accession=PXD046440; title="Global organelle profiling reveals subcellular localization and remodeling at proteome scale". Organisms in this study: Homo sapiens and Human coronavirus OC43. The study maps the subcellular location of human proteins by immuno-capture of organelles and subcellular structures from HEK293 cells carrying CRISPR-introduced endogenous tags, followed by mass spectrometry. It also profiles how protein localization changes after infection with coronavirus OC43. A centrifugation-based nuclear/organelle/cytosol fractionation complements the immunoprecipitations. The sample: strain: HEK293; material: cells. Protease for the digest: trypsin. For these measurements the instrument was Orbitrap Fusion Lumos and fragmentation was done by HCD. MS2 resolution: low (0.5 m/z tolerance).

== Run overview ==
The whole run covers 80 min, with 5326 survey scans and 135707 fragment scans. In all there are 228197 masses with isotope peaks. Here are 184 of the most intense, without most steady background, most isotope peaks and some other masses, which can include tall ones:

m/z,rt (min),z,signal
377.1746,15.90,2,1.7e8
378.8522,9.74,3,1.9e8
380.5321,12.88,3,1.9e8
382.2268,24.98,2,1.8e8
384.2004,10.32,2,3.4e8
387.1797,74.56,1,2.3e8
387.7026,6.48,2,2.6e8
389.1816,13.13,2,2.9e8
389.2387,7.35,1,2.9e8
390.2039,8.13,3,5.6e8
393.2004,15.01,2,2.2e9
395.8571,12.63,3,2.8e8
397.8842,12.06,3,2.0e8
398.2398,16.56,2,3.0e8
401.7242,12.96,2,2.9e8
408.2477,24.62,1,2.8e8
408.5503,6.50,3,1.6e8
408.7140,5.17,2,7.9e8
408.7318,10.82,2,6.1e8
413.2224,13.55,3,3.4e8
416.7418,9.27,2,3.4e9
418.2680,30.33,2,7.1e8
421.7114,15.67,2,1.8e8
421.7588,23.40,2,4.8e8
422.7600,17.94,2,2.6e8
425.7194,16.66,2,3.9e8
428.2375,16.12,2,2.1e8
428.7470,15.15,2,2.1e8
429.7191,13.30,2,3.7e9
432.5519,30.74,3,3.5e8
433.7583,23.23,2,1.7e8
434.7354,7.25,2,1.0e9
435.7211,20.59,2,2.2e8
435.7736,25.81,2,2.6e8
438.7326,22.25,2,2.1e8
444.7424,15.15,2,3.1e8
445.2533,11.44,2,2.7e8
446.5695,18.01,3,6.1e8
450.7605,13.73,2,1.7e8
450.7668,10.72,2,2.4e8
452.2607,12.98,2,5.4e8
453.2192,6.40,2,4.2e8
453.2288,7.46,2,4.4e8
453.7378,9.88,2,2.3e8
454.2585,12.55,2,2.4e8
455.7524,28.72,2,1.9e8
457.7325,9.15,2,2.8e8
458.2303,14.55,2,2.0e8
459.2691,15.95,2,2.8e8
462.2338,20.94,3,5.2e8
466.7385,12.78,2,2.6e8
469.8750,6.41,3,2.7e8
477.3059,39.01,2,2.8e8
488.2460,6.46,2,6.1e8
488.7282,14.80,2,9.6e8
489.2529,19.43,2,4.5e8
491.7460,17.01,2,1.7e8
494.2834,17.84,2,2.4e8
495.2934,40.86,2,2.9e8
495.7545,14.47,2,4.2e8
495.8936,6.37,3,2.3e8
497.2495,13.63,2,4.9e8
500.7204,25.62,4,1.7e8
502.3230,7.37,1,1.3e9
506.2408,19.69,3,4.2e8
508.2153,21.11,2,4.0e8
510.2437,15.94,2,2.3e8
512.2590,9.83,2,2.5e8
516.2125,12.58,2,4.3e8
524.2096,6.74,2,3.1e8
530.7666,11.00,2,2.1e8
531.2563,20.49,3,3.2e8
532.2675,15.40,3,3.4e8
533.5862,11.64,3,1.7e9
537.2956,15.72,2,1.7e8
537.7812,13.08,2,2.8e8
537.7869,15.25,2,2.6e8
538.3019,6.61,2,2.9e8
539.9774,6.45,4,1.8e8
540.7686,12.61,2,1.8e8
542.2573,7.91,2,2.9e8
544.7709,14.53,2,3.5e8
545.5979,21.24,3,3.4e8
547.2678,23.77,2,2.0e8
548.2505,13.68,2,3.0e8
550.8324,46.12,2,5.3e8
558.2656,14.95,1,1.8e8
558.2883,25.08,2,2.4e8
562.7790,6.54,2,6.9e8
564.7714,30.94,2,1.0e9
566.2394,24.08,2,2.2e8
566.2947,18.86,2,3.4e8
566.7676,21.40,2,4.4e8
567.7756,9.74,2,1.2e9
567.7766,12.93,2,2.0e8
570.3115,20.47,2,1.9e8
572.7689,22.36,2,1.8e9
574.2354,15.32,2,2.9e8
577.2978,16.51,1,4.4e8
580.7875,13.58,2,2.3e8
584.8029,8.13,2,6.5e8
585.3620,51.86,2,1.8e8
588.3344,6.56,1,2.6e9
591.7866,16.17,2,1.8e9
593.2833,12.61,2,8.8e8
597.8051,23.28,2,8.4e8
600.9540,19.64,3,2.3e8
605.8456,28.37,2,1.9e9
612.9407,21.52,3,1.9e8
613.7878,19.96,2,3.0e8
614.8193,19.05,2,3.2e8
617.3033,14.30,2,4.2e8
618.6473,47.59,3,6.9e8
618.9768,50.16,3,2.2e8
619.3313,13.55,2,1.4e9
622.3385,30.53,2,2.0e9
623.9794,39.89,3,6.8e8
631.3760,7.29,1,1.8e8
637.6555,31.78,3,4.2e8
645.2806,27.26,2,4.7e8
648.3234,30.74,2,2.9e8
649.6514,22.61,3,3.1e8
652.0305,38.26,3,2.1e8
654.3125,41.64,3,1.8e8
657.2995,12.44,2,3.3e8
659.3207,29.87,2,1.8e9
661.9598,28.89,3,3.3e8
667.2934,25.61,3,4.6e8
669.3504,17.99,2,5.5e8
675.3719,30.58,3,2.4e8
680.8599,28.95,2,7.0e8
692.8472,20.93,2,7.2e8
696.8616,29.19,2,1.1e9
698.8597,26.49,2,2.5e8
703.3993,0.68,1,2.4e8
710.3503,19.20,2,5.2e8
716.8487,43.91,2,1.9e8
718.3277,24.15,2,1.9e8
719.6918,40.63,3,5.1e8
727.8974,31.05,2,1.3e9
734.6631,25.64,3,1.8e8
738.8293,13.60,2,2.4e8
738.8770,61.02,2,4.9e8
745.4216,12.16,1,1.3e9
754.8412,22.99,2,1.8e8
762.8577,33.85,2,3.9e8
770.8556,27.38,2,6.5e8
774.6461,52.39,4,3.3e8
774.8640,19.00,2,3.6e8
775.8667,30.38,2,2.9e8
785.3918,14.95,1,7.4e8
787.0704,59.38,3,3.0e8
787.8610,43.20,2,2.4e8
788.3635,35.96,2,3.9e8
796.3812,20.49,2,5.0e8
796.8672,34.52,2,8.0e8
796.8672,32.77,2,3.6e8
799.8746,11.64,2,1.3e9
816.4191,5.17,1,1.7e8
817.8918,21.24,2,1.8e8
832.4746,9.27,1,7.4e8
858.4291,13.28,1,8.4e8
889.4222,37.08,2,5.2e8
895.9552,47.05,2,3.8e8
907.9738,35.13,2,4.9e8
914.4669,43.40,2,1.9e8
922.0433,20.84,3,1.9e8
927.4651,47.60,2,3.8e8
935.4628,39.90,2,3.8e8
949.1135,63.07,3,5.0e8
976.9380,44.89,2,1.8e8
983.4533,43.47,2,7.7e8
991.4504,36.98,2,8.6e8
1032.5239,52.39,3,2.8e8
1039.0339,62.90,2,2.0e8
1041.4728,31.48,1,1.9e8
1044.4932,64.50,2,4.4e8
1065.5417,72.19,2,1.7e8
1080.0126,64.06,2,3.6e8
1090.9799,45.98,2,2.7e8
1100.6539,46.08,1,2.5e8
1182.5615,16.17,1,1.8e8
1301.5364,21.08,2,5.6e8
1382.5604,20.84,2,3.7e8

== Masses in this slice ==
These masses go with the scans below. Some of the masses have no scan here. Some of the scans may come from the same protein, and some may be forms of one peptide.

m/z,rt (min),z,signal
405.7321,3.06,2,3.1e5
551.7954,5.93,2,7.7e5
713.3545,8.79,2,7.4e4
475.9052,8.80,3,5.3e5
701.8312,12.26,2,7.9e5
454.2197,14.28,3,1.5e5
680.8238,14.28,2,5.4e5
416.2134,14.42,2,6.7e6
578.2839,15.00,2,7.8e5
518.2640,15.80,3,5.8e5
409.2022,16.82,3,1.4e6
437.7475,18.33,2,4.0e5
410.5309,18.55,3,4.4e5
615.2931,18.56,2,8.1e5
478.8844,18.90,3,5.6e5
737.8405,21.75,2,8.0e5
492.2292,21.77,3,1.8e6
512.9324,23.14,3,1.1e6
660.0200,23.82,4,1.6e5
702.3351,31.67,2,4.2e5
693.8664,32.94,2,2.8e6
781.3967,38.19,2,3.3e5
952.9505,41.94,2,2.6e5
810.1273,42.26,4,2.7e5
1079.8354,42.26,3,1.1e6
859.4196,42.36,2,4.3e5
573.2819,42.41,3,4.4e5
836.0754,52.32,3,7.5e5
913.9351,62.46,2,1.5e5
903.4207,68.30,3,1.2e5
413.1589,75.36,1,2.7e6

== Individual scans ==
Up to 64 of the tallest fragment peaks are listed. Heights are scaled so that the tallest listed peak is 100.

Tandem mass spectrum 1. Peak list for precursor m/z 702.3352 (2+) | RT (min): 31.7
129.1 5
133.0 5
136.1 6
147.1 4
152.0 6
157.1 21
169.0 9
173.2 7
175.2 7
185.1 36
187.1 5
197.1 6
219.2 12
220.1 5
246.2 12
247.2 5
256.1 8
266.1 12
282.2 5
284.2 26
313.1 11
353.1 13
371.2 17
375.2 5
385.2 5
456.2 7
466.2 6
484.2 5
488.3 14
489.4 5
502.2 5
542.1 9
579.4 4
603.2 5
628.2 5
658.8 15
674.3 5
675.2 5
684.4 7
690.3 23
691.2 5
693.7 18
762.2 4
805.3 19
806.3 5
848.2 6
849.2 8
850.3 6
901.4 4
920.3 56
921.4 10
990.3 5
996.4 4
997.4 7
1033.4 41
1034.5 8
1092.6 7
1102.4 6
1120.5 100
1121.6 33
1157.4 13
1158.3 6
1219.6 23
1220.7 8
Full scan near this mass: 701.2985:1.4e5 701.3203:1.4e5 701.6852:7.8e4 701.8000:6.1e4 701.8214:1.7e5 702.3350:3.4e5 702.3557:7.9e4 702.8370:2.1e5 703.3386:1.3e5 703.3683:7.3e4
Fragment assignments:
- 175.2: y1 +R
- 246.2: y2 +A
- 375.2: y3 +E
- 488.3: y4 +I
- 603.2: y5 +D
- 690.3: y6 +S
- 805.3: y7 +D
- 920.3: y8 +D
- 1033.4: y9 +L
- 1120.5: y10 +S
- 1219.6: y11 +V
- 658.8: y12^2+ +P
- 185.1: b2 +SP
- 284.2: b3 +V
- 371.2: b4 +S
- 484.2: b5 +L
- 1102.4: y10-H2O
- 266.1: b3-H2O
- 353.1: b4-H2O
- 466.2: b5-H2O
- 456.2: a5
- 157.1: a2 or y1-H2O
- 693.7: prec-H2O^2+
- 489.4: y4 13C
- 691.2: y6 13C
- 806.3: y7 13C
- 921.4: y8 13C
- 1034.5: y9 13C
- 1121.6: y10 13C
- 1220.7: y11 13C
Putative peptide: SPVSLDDSDIEAR (prob. 99%)

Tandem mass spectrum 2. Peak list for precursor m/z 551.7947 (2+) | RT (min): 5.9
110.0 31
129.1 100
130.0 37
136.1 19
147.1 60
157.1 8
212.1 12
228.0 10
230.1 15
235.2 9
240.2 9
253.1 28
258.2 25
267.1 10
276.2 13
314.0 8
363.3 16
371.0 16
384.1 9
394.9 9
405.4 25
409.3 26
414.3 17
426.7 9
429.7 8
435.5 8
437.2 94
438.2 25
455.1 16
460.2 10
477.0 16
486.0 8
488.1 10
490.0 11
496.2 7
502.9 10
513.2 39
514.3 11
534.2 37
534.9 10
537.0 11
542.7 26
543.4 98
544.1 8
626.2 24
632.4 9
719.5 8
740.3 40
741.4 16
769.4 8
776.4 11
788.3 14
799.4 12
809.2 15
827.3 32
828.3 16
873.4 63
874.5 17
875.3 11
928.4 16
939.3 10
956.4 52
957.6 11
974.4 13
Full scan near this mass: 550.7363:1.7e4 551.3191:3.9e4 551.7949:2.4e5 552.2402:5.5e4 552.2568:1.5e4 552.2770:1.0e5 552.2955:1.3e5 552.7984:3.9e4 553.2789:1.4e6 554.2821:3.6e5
Fragment assignments:
- 147.1: y1 +K
- 276.2: y2 +E
- 384.1: b3 +RQV
- 513.2: b4 +E
- 626.2: b5 +L
- 740.3: b6 +N
- 827.3: b7 +S
- 956.4: b8 +E
- 460.2: y4-NH3
- 267.1: b2-H2O
- 496.2: b4-NH3
- 129.1: a1 or y1-H2O
- 542.7: prec-H2O^2+
- 514.3: b4 13C
- 741.4: b6 13C
- 828.3: b7 13C
- 957.6: b8 13C
Putative peptide: RQVELNSEK (prob. 99%)

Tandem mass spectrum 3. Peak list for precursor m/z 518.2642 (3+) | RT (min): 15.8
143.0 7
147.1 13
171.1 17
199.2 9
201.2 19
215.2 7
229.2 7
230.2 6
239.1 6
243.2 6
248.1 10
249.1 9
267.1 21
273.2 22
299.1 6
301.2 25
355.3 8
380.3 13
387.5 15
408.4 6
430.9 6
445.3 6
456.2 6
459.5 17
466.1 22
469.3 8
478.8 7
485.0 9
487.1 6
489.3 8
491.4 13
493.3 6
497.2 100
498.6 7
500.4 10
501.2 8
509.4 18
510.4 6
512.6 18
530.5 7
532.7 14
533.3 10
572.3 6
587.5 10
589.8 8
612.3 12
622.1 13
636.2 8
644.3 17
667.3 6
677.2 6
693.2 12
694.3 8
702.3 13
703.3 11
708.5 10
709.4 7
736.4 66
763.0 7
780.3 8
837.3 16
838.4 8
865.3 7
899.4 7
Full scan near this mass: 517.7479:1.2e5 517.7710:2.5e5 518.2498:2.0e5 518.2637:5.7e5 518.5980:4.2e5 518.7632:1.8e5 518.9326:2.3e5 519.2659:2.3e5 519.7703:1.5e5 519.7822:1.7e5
Fragment assignments:
- 147.1: y1 +K
- 248.1: y2 +T
- 489.3: y4 +IQ
- 636.2: y5 +M(ox)
- 387.5: y6^2+ +H
- 430.9: y7^2+ +S
- 587.5: y10^2+ +LEA
- 708.5: y12^2+ +EI
- 267.1: b2 +HE
- 380.3: b3 +I
- 493.3: b4 +L
- 622.1: b5 +E
- 693.2: b6 +A
- 780.3: b7 +S
- 459.5: b8^2+ +H
- 532.7: b9^2+ +M(ox)
- 899.4: b8-H2O
- 239.1: a2
- 644.3: y11^2+ or b11-H2O^2+
- 512.6: prec-H2O^3+
Putative peptide: HEILEASHM(ox)IQTK (prob. 99%)

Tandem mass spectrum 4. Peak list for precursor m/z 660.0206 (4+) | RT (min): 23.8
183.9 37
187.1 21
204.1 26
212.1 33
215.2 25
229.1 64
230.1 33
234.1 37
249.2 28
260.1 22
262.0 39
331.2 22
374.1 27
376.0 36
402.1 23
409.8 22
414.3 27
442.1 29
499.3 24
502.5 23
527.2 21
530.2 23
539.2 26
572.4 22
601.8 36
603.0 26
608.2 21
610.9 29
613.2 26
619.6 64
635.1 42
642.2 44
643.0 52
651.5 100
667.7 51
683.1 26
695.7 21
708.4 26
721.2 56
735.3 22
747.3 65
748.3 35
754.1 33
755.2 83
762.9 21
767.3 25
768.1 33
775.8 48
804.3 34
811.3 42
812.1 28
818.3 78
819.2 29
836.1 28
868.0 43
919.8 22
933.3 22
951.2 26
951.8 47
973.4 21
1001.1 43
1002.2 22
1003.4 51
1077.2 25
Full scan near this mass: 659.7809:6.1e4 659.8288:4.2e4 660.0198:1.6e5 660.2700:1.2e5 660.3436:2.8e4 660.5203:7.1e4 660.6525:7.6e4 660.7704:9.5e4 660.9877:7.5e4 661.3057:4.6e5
Fragment assignments:
- 204.1: y2 +GK
- 747.3: y7
- 374.1: y7^2+
- 818.3: y8 +A
- 409.8: y8^2+
- 767.3: y14^2+
- 836.1: y15^2+ +H
- 951.8: y17^2+ +AC(cam)
- 1001.1: y18^2+ +V
- 721.2: y19^3+ +C(cam)
- 229.1: b2 +NN
- 376.0: b3 +F
- 187.1: y2-NH3
- 748.3: y7 13C
- 819.2: y8 13C
Putative peptide: NNFTC(cam)VAC(cam)HPTEDC(cam)IASGHM(ox)DGK (prob. 99%)

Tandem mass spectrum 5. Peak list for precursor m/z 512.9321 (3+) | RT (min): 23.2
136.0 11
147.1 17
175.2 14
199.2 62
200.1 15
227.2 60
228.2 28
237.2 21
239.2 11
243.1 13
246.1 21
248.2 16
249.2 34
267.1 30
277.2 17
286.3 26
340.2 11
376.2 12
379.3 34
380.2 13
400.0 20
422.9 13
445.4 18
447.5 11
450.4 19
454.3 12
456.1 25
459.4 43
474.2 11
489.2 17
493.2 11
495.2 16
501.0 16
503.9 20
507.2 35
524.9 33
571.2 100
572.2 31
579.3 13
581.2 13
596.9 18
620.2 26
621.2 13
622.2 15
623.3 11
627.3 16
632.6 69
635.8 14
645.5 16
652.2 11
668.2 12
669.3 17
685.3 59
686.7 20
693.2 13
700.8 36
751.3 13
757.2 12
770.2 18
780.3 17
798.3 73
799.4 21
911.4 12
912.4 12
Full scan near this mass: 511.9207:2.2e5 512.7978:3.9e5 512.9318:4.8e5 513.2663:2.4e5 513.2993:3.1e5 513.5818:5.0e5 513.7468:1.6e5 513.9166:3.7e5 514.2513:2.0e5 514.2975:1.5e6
Relative to scan 3, this peptide measures about 16.00 Da lighter. Shared peaks include scan 3's b4, b5, b6, b7, b8^2+, y1, y2 and y4. Moved by the same mass, divided by the ion's charge: scan 3's b9^2+ to 524.9, y5 to 620.2, y6^2+ to 379.3, y7^2+ to 422.9, y10^2+ to 579.3.
Fragment assignments:
- 147.1: y1 +K
- 248.2: y2 +T
- 376.2: y3 +Q
- 489.2: y4 +I
- 620.2: y5 +M
- 379.3: y6^2+ +H
- 422.9: y7^2+ +S
- 579.3: y10^2+ +LEA
- 635.8: y11^2+ +I
- 700.8: y12^2+ +E
- 267.1: b2 +HE
- 493.2: b4 +IL
- 622.2: b5 +E
- 693.2: b6 +A
- 780.3: b7 +S
- 459.4: b8^2+ +H
- 524.9: b9^2+ +M
- 581.2: b10^2+ +I
- 645.5: b11^2+ +Q
- 249.2: b2-H2O
- 239.2: a2
- 507.2: prec-H2O^3+
- 621.2: y5 13C
Putative peptide: HEILEASHMIQTK (prob. 99%)

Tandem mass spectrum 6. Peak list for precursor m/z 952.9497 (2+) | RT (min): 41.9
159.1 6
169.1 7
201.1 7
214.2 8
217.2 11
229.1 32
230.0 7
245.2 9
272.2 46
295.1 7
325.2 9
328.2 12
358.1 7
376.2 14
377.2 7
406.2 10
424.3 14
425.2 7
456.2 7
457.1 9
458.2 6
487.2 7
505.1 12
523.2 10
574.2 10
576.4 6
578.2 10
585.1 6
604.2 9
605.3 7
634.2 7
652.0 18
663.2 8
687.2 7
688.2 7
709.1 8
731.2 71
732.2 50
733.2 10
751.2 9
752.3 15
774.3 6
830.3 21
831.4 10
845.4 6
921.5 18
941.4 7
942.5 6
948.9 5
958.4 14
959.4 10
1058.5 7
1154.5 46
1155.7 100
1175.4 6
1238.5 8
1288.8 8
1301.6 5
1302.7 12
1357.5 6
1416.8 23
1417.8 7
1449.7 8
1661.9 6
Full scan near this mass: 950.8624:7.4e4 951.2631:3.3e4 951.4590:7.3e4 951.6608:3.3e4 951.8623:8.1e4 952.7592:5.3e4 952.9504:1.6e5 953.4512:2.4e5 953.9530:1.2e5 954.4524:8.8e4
Fragment assignments:
- 634.2: y5
- 731.2: y6 +P
- 958.4: y8 +QV
- 1154.5: y10 +PV
- 578.2: y10^2+
- 1301.6: y11 +M(ox)
- 229.1: b2 +VE
- 328.2: b3 +V
- 457.1: b4 +E
- 604.2: b5 +F
- 751.2: b6 +M(ox)
- 941.4: y8-NH3
- 1058.5: b9-NH3
- 201.1: a2
- 576.4: a5
- 830.3: y7 or b7-H2O
- 959.4: y8 13C
Putative peptide: VEVEFM(ox)PVQVPNDEEK (prob. 99%)

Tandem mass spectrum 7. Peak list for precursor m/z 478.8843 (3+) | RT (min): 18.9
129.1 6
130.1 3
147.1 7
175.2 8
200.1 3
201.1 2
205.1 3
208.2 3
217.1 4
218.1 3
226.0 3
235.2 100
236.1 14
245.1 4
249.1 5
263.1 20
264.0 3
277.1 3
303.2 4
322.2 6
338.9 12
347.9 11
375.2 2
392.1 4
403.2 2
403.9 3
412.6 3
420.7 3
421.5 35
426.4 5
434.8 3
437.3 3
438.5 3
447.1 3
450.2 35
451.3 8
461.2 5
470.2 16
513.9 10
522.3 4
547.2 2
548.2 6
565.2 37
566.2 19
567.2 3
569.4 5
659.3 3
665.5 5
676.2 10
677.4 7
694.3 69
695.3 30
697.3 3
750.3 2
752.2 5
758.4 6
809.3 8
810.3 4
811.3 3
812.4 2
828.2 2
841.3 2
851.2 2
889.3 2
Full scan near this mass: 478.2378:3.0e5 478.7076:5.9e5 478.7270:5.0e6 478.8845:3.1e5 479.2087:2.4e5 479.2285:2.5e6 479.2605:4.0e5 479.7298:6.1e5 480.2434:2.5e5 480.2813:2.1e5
Fragment assignments:
- 375.2: y3 +LSR
- 522.3: y4 +F
- 659.3: y5 +H
- 889.3: y7 +DD
- 513.9: y8^2+ +H
- 450.2: y11^3+ +SSF
- 147.1: a2
Putative peptide: SSSFHDDHFLSR (prob. 90%)

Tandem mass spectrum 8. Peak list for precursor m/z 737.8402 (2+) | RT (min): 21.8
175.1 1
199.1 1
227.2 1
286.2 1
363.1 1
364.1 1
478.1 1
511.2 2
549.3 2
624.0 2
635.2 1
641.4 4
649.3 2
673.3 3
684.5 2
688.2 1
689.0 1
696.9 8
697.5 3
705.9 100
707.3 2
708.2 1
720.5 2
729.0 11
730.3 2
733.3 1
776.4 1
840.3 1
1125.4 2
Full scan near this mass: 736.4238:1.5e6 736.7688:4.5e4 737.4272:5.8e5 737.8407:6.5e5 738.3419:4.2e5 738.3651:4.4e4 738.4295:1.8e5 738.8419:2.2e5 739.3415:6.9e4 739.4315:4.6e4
Fragment assignments:
- 175.1: y1 +R
- 673.3: y11^2+
- 729.0: prec-H2O^2+
Putative peptide: ERGYETM(ox)VNFGR (prob. 90%)

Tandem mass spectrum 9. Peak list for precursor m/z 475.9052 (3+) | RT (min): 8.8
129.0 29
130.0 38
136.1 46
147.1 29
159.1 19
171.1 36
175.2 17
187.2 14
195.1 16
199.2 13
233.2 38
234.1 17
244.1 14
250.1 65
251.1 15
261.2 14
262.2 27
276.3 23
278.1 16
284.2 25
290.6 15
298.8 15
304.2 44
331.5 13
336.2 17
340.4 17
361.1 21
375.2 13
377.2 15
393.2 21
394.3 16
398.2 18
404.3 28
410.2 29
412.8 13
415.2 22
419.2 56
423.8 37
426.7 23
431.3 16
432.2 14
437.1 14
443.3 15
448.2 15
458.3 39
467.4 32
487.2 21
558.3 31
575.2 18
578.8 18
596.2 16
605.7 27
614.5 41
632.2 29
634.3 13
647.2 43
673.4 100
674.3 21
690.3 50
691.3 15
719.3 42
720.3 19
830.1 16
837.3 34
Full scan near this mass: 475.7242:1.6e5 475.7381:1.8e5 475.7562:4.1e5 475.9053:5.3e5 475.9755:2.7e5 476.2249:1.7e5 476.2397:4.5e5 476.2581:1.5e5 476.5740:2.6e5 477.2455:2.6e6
Fragment assignments:
- 147.1: y1 +K
- 284.2: y2 +H
- 575.2: y4 +YQ
- 632.2: y5 +G
- 719.3: y6 +S
- 614.5: y10^2+
- 199.2: b2 +VV
- 336.2: b3 +H
- 393.2: b4 +G
- 129.0: y1-H2O
- 375.2: b4-H2O
- 171.1: a2
- 136.1: immonium Y
- 159.1: immonium W
- 720.3: y6 13C
Putative peptide: VVHGWQSGYQHK (prob. 99%)

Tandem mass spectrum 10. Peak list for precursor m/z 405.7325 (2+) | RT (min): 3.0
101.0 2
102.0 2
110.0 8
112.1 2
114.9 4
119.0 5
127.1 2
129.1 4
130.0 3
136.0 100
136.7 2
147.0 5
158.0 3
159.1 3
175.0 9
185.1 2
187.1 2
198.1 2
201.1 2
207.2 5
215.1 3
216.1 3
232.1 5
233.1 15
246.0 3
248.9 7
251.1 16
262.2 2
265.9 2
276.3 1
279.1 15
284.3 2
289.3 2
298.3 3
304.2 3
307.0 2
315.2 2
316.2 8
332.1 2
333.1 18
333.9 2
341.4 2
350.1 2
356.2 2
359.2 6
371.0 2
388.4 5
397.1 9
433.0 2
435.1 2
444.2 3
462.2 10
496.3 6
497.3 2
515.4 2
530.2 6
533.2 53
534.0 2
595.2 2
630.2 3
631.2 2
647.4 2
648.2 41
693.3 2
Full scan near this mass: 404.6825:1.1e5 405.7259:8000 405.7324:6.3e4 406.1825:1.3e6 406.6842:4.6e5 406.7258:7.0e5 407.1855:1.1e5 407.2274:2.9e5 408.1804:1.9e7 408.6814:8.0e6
Fragment assignments:
- 175.0: y1 +R
- 246.0: y2 +A
- 359.2: y3 +L
- 496.3: y4 +H
- 158.0: y1-NH3
- 198.1: b2-H2O
- 333.1: y6-H2O^2+ or y6-NH3^2+
- 110.0: immonium H
- 497.3: y4 13C
Putative peptide: QSVHLAR (prob. 90%)

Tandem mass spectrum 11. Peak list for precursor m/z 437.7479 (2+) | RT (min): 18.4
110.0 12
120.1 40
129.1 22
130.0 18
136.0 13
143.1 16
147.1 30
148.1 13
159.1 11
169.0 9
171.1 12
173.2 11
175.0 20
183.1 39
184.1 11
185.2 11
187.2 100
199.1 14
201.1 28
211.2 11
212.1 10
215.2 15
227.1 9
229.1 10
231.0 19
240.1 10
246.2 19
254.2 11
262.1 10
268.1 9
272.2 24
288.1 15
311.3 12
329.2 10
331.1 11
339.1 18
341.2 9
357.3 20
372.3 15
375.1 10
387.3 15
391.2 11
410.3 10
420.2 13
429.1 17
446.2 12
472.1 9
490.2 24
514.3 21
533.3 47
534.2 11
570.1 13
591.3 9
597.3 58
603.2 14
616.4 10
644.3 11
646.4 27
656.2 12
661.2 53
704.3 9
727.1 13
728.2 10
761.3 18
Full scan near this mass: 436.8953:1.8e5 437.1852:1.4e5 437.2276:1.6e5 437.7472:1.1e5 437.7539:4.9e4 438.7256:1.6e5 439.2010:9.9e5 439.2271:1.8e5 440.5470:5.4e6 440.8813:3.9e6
Fragment assignments:
- 147.1: y1 +K
- 246.2: y2 +V
- 375.1: y3 +E
- 446.2: y4 +A
- 533.3: y5 +S
- 646.4: y6 +L
- 229.1: b2 +EV
- 129.1: y1-H2O
- 211.2: b2-H2O
- 201.1: a2
- 534.2: y5 13C
Putative peptide: EVLSAEVK (prob. 99%)

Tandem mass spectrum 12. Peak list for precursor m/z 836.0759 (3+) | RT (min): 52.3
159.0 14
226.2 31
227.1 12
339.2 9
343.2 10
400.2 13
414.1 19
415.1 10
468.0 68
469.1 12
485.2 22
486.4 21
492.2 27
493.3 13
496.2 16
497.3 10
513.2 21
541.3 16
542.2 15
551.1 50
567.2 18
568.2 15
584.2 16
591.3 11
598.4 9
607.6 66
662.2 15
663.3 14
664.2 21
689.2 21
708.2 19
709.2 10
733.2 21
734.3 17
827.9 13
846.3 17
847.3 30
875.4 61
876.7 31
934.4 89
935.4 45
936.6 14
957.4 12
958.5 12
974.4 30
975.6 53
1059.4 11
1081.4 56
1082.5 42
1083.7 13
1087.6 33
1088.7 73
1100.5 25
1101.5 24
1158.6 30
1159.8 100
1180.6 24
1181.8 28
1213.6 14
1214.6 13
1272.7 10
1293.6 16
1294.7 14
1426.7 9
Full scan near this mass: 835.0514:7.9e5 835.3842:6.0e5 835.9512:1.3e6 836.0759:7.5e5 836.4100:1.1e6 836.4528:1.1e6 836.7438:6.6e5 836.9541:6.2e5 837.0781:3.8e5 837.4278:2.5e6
Fragment assignments:
- 708.2: y6
- 934.4: y8 +PE
- 468.0: y8^2+
- 1081.4: y9 +F
- 541.3: y9^2+
- 1180.6: y10 +V
- 1293.6: y11 +L
- 974.4: y16^2+
- 689.2: b7
- 875.4: b8 +W
- 1100.5: b10 +PQ
- 551.1: b10^2+
- 1213.6: b11 +I
- 607.6: b11^2+
- 664.2: b12^2+ +L
- 1059.4: b19^2+
- 485.2: b5-H2O
- 598.4: b11-H2O^2+
- 159.0: immonium W
- 709.2: y6 13C
- 935.4: y8 13C
- 1082.5: y9 13C
- 1214.6: b11 13C
- 1294.7: y11 13C
Putative peptide: RTTSGGEWPQILVFPEGTC(cam)TNR (prob. 99%)

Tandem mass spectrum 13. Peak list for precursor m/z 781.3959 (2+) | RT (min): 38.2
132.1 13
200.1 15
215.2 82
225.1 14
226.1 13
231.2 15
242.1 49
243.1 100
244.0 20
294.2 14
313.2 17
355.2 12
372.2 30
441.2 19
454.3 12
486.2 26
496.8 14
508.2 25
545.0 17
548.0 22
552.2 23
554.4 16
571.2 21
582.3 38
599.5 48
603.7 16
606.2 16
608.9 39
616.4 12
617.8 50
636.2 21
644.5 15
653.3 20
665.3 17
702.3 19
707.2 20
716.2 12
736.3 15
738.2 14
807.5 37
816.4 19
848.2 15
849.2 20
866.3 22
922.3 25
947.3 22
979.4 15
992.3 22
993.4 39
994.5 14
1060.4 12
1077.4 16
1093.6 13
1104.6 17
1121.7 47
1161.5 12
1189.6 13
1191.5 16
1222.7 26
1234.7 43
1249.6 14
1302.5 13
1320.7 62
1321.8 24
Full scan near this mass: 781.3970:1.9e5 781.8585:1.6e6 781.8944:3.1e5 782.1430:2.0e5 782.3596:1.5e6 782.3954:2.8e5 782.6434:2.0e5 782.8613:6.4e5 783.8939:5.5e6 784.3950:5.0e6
Fragment assignments:
- 294.2: y2 +FK
- 665.3: y5 +LEE
- 736.3: y6 +A
- 807.5: y7 +A
- 922.3: y8 +D
- 993.4: y9 +A
- 1121.7: y10 +Q
- 1249.6: y11 +Q
- 1320.7: y12 +A
- 242.1: b2 +LQ
- 313.2: b3 +A
- 441.2: b4 +Q
- 1104.6: y10-NH3
- 225.1: b2-NH3
- 738.2: b7-NH3
- 552.2: y4 or b5-NH3
- 994.5: y9 13C
- 1321.8: y12 13C
Putative peptide: LQAQQADAALEEFK (prob. 99%)

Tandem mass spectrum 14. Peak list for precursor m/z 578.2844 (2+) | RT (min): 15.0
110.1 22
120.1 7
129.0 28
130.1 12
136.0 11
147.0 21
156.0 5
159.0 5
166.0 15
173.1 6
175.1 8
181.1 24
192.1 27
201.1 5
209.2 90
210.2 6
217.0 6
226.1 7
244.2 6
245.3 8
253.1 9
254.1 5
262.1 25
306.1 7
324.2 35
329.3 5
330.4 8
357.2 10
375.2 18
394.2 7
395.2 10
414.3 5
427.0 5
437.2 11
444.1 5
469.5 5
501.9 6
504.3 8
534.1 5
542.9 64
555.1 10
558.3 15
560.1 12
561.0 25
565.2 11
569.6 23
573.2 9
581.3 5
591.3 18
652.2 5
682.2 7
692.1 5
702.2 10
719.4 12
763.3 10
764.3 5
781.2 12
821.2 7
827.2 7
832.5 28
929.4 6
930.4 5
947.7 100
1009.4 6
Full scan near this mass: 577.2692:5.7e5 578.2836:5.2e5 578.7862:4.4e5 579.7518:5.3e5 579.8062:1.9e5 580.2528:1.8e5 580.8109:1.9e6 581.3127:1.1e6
Fragment assignments:
- 147.0: y1 +K
- 262.1: y2 +D
- 375.2: y3 +L
- 504.3: y4 +E
- 591.3: y5 +S
- 719.4: y6 +Q
- 832.5: y7 +L
- 947.7: y8 +D
- 542.9: y9^2+ +H
- 209.2: b2 +AH
- 324.2: b3 +D
- 437.2: b4 +L
- 565.2: b5 +Q
- 652.2: b6 +S
- 781.2: b7 +E
- 1009.4: b9 +LD
- 129.0: y1-H2O
- 244.2: y2-H2O
- 357.2: y3-H2O
- 573.2: y5-H2O
- 929.4: y8-H2O
- 306.1: b3-H2O
- 763.3: b7-H2O
- 181.1: a2
- 569.6: prec-H2O^2+
- 110.1: immonium H
Putative peptide: AHDLQSELDK (prob. 99%)

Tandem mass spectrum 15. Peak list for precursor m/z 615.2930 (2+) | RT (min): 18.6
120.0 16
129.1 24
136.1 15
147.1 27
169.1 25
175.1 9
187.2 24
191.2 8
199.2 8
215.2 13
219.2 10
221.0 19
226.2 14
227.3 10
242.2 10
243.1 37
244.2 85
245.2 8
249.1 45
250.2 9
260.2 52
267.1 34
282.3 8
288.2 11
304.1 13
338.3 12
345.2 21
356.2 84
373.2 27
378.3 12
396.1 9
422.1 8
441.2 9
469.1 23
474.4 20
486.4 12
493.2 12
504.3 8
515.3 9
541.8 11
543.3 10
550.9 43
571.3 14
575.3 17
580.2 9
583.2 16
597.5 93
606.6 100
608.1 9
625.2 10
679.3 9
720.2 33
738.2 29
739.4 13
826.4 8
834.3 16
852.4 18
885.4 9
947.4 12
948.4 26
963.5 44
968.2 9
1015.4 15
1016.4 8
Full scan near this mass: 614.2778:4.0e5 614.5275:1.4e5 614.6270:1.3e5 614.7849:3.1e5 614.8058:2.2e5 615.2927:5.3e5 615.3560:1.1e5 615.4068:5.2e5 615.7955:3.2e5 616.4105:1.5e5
Fragment assignments:
- 147.1: y1 +K
- 244.2: y2 +P
- 345.2: y3 +T
- 834.3: y7
- 963.5: y8 +E
- 550.9: y9^2+ +H
- 267.1: b2 +EH
- 396.1: b3 +E
- 625.2: b5 +DN
- 738.2: b6 +I
- 885.4: b7 +F
- 129.1: y1-H2O
- 226.2: y2-H2O
- 249.1: b2-H2O
- 493.2: b4-H2O
- 608.1: b5-NH3
- 720.2: b6-H2O
- 606.6: prec-H2O^2+
- 120.0: immonium F
- 739.4: b6 13C
Putative peptide: EHEDNIFTPK (prob. 99%)

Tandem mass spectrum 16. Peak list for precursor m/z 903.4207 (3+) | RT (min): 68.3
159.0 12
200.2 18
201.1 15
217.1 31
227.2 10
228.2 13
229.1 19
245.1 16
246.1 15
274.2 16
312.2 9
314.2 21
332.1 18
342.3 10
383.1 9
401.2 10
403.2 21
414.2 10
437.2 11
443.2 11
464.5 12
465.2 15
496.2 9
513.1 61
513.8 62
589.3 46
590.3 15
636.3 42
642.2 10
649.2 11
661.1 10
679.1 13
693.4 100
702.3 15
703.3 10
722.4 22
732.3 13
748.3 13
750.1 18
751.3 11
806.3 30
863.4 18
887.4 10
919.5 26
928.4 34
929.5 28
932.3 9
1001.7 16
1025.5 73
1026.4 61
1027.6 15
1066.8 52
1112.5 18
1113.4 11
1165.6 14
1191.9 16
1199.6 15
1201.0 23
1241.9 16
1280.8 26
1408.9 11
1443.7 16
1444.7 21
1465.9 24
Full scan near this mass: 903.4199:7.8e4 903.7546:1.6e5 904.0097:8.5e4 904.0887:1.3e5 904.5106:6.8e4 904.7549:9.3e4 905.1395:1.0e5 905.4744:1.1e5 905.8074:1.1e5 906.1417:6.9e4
Fragment assignments:
- 589.3: y5
- 702.3: y6 +L
- 928.4: y8 +PE
- 1025.5: y9 +P
- 513.1: y9^2+
- 1112.5: y10 +S
- 1199.6: y11 +S
- 1443.7: y13 +PF
- 722.4: y13^2+
- 403.2: b4
- 679.1: b6 +FE
- 750.1: b7 +A
- 863.4: b8 +L
- 732.3: b7-H2O
- 159.0: a2
- 590.3: y5 13C
- 751.3: b7 13C
- 1113.4: y10 13C
Putative peptide: ADDTFEALC(cam)IEPFSSPPELPDVMK (prob. 90%)

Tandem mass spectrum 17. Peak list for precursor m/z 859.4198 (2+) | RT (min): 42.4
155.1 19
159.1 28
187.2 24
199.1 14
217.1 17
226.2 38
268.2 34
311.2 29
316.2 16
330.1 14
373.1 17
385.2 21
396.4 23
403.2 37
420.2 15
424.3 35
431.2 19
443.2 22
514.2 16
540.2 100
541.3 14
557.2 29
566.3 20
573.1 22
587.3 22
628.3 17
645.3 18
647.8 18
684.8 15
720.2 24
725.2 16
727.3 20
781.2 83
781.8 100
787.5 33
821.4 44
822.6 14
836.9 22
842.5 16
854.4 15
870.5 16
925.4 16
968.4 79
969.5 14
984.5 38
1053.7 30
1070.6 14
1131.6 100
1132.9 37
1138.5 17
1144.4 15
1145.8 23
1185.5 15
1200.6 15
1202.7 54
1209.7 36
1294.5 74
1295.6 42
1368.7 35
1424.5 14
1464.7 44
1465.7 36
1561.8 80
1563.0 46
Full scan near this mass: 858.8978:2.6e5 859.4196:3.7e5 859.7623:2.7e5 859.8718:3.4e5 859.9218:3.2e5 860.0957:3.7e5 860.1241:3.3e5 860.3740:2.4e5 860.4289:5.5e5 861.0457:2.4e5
Fragment assignments:
- 420.2: y4
- 720.2: y6 +YH
- 821.4: y7 +T
- 968.4: y8 +F
- 1131.6: y9 +Y
- 566.3: y9^2+
- 1294.5: y10 +Y
- 647.8: y10^2+
- 1464.7: y12 +GL
- 1561.8: y13 +P
- 781.8: y13^2+
- 311.2: b3 +(cam)-VPG
- 424.3: b4 +L
- 587.3: b5 +Y
- 403.2: y4-NH3
- 540.2: y5-NH3
- 226.2: a2
- 396.4: a4
- 557.2: y5 or y9-H2O^2+
- 541.3: y5-NH3 13C
- 969.5: y8 13C
- 1295.6: y10 13C
- 1465.7: y12 13C
- 1563.0: y13 13C
Putative peptide: (cam)-VPGLYYFTYHASSR (prob. 85%)

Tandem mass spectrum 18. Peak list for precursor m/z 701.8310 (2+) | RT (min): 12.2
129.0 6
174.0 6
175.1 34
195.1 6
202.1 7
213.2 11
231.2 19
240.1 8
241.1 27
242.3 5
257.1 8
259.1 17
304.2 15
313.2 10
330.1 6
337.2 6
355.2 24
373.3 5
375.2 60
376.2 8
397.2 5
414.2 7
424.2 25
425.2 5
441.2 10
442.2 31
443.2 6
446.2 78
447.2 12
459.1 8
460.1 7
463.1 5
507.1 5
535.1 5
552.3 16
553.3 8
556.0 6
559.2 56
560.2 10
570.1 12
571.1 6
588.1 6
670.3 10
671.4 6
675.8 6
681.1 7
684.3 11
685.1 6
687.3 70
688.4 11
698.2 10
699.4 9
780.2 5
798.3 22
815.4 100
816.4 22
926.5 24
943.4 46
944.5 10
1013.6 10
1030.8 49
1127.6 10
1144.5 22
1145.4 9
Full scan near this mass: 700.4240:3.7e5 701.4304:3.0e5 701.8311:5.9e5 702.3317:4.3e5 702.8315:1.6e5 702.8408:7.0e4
Fragment assignments:
- 175.1: y1 +R
- 304.2: y2 +E
- 375.2: y3 +A
- 446.2: y4 +A
- 559.2: y5 +L
- 687.3: y6 +Q
- 815.4: y7 +Q
- 943.4: y8 +Q
- 1144.5: y10 +NS
- 259.1: b2 +EE
- 588.1: b5 +NSQ
- 670.3: y6-NH3
- 798.3: y7-NH3
- 926.5: y8-NH3
- 1013.6: y9-NH3
- 1127.6: y10-NH3
- 241.1: b2-H2O
- 355.2: b3-H2O
- 442.2: b4-H2O
- 570.1: b5-H2O
- 698.2: b6-H2O
- 231.2: a2
- 376.2: y3 13C
- 447.2: y4 13C
- 688.4: y6 13C
- 816.4: y7 13C
- 944.5: y8 13C
- 1145.4: y10 13C
Putative peptide: EENSQQQLAAER (prob. 99%)

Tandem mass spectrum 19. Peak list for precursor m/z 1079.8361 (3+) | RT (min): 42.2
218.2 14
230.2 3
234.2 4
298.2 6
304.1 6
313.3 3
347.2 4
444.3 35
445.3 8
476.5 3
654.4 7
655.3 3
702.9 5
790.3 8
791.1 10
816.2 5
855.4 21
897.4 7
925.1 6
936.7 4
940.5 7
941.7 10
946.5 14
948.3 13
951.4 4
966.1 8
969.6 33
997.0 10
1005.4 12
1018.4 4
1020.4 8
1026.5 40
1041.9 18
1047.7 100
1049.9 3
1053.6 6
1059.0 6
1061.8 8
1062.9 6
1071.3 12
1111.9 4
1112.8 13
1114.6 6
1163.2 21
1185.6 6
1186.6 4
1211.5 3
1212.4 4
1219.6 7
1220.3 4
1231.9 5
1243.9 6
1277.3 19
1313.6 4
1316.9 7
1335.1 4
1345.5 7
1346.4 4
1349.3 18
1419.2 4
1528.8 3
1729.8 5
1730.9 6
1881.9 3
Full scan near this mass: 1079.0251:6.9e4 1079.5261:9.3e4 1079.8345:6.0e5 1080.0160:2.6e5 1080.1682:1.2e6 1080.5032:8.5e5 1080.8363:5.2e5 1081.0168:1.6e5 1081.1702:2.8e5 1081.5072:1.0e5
Fragment assignments:
- 218.2: y2 +AK
- 347.2: y3 +E
- 444.3: y4 +P
- 654.4: y6 +PL
- 790.3: y14^2+
- 855.4: y15^2+ +E
- 1005.4: y18^2+ +QGD
- 1061.8: y19^2+ +I
- 1345.5: y24^2+
- 946.5: y25^3+ +M(ox)
- 1020.4: b18^2+
- 304.1: b3-H3PO4
- 816.2: b7-H3PO4
- 1018.4: b9-H3PO4
- 1211.5: b10-H2O
- 948.3: b17-NH3^2+
- 1049.9: b19-H3PO4^2+
- 1243.9: b22-H3PO4^2+
- 969.6: y26-H2O^3+ or y26-NH3^3+
- 445.3: y4 13C
- 655.3: y6 13C
Putative peptide: S(ph)FSM(ox)HDLTTIQGDEPVGQRPYQPLPEAK (prob. 85%); SFS(ph)M(ox)HDLTTIQGDEPVGQRPYQPLPEAK (prob. 15%)
Too few site-determining ions to place the modification firmly.

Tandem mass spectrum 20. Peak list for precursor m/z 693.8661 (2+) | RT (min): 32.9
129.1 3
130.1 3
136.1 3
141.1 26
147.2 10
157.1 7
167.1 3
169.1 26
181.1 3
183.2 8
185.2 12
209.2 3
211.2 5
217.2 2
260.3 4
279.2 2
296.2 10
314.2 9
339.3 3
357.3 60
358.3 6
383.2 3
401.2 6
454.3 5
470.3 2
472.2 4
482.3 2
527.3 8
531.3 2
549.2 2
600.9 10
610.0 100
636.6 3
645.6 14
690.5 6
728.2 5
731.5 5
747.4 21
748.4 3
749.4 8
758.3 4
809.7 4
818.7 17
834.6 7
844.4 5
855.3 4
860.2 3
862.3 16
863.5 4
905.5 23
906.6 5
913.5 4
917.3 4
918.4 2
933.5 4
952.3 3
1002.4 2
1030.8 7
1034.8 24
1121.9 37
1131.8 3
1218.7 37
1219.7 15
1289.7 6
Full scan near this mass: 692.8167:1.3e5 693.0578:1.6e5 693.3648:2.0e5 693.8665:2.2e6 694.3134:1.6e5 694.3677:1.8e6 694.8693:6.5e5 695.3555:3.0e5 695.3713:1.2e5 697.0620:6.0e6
Fragment assignments:
- 147.2: y1 +K
- 260.3: y2 +L
- 357.3: y3 +P
- 470.3: y4 +I
- 527.3: y5 +G
- 690.5: y6 +Y
- 747.4: y7 +G
- 818.7: y8 +A
- 905.5: y9 +S
- 1034.8: y10 +E
- 1121.9: y11 +S
- 1218.7: y12 +P
- 610.0: y12^2+
- 1289.7: y13 +A
- 645.6: y13^2+
- 169.1: b2 +PA
- 482.3: b5 +PSE
- 917.3: b10
- 129.1: y1-H2O
- 130.1: y1-NH3
- 339.3: y3-H2O
- 600.9: y12-H2O^2+
- 141.1: a2
- 454.3: a5
- 136.1: immonium Y
- 358.3: y3 13C
- 748.4: y7 13C
- 906.6: y9 13C
- 918.4: b10 13C
- 1219.7: y12 13C
Putative peptide: PAPSESAGYGIPLK (prob. 99%)

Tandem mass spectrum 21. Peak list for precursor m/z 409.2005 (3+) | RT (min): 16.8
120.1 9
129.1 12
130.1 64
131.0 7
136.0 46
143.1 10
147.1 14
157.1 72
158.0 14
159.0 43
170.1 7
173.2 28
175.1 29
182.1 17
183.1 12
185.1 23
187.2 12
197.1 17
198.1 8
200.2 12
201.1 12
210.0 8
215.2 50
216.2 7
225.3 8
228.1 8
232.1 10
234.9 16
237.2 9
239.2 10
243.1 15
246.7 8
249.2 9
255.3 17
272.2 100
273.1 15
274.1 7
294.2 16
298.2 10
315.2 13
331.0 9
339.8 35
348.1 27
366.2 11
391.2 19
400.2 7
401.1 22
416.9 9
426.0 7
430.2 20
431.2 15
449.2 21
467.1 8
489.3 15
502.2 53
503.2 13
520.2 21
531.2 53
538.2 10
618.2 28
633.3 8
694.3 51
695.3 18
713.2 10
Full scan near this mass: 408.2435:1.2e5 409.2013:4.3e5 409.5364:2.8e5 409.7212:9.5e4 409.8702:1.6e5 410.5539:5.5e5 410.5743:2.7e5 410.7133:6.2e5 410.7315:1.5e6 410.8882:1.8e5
Fragment assignments: -
Putative peptide: unassigned

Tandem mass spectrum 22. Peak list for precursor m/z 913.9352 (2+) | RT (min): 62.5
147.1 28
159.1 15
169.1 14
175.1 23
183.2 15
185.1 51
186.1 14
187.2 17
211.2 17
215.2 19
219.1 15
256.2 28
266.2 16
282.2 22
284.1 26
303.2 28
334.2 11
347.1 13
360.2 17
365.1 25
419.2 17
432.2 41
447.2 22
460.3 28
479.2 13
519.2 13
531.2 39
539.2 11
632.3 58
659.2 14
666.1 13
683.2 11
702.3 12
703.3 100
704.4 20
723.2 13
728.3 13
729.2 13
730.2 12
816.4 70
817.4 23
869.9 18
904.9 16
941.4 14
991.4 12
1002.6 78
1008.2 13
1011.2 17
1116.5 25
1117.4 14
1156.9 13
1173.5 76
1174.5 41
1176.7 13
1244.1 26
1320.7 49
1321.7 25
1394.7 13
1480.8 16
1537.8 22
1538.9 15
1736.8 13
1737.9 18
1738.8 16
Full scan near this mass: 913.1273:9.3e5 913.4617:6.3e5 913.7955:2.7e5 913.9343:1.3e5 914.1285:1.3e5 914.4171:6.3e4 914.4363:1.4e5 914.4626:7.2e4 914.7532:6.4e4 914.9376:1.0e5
Fragment assignments:
- 175.1: y1 +R
- 303.2: y2 +Q
- 432.2: y3 +E
- 531.2: y4 +V
- 632.3: y5 +T
- 703.3: y6 +A
- 816.4: y7 +L
- 1002.6: y8 +W
- 1116.5: y9 +N
- 1173.5: y10 +G
- 1320.7: y11 +F
- 1480.8: y12 +C(cam)
- 1537.8: y13 +G
- 347.1: b4
- 1011.2: b9
- 1737.9: y15-H2O
- 479.2: a5
- 683.2: a7
- 904.9: prec-H2O^2+
- 159.1: immonium W
- 704.4: y6 13C
- 817.4: y7 13C
- 1117.4: y9 13C
- 1174.5: y10 13C
- 1321.7: y11 13C
- 1538.9: y13 13C
- 1738.8: y15-H2O 13C
Putative peptide: AAFGC(cam)FGNWLATVEQR (prob. 99%)

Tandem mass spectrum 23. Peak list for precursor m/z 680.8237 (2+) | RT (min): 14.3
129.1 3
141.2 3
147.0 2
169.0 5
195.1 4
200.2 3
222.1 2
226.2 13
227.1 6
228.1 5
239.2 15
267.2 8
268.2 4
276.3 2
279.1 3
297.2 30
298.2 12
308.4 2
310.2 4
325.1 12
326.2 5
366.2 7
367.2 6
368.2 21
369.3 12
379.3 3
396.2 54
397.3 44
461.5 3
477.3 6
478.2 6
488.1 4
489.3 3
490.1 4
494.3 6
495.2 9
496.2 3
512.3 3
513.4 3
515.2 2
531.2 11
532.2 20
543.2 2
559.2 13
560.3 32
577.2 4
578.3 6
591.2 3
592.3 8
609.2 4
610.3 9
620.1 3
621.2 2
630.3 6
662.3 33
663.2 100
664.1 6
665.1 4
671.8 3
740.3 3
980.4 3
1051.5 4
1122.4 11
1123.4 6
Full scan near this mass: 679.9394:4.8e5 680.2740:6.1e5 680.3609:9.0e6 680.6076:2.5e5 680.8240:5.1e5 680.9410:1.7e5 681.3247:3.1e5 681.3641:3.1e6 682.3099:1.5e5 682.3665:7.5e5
Fragment assignments:
- 147.0: y1 +K
- 276.3: y2 +E
- 490.1: y4 +TL
- 980.4: y8
- 1051.5: y9 +A
- 1122.4: y10 +A
- 630.3: y11^2+ +H
- 239.2: b2 +TH
- 310.2: b3 +A
- 740.3: b7
- 129.1: y1-H2O
- 297.2: b6-H2O^2+
- 671.8: prec-H2O^2+
- 1123.4: y10 13C
Putative peptide: THAAETEMTLEK (prob. 90%)

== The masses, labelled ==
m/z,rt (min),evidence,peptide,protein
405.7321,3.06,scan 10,QSVHLAR,PIBF1
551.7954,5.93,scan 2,RQVELNSEK,CEP112
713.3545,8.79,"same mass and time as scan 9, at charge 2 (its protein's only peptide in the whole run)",VVHGWQSGYQHK,SMIM29 (rests on one peptide)
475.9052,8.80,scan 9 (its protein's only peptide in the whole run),VVHGWQSGYQHK,SMIM29 (rests on one peptide)
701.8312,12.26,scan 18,EENSQQQLAAER,CEP112
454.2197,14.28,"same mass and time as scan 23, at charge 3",THAAETEMTLEK,CEP112
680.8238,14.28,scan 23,THAAETEMTLEK,CEP112
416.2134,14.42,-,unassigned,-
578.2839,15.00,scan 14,AHDLQSELDK,CEP112
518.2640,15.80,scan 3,HEILEASHM(ox)IQTK,PIBF1
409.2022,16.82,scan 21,unassigned,-
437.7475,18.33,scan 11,EVLSAEVK,GCC2
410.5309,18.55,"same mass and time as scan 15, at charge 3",EHEDNIFTPK,PIBF1
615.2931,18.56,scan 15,EHEDNIFTPK,PIBF1
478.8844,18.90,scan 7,SSSFHDDHFLSR,CEP112
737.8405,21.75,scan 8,ERGYETM(ox)VNFGR,REEP3
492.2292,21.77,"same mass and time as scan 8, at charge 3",ERGYETM(ox)VNFGR,REEP3
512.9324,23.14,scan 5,HEILEASHMIQTK,PIBF1
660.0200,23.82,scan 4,NNFTC(cam)VAC(cam)HPTEDC(cam)IASGHM(ox)DGK,WDR75
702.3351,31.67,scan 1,SPVSLDDSDIEAR,CEP112
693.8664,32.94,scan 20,PAPSESAGYGIPLK,REEP3
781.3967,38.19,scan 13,LQAQQADAALEEFK,CEP112
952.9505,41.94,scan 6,VEVEFM(ox)PVQVPNDEEK,LPCAT2
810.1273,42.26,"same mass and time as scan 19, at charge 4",S(ph)FSM(ox)HDLTTIQGDEPVGQRPYQPLPEAK (site uncertain),REEP3
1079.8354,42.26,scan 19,S(ph)FSM(ox)HDLTTIQGDEPVGQRPYQPLPEAK (site uncertain),REEP3
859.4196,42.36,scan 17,(cam)-VPGLYYFTYHASSR,C1QB
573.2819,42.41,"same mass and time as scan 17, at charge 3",(cam)-VPGLYYFTYHASSR,C1QB
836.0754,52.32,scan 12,RTTSGGEWPQILVFPEGTC(cam)TNR,LPCAT2
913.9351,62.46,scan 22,AAFGC(cam)FGNWLATVEQR,WDR75
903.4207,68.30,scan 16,ADDTFEALC(cam)IEPFSSPPELPDVMK,ELOB
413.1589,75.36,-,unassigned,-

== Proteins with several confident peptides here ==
- Scans 1, 2, 7, 13, 14, 18 and 23: 7 peptides of Centrosomal protein of 112 kDa (CEP112, Q8N8E3). These scans cover residues 195-207, 240-251, 553-562, 594-616, 787-798 and 833-844 of its 955 residues.
- Scans 3, 5, 10 and 15: 3 peptides of Progesterone-induced-blocking factor 1 (PIBF1, Q8WXW3). These scans cover residues 285-297, 576-582 and 728-737 of its 757 residues.
- Scans 4 and 22: 2 peptides of WD repeat-containing protein 75 (WDR75, Q8IWA0). These scans cover residues 204-226 and 393-408 of its 830 residues.
- Scans 6 and 12: 2 peptides of Lysophosphatidylcholine acyltransferase 2 (LPCAT2, Q7L5N7). These scans cover residues 205-226 and 281-296 of its 544 residues.
- Scans 8, 19 and 20: 3 peptides of Receptor expression-enhancing protein 3 (REEP3, Q6NUK4). These scans cover residues 112-123, 150-177 and 182-195 of its 255 residues.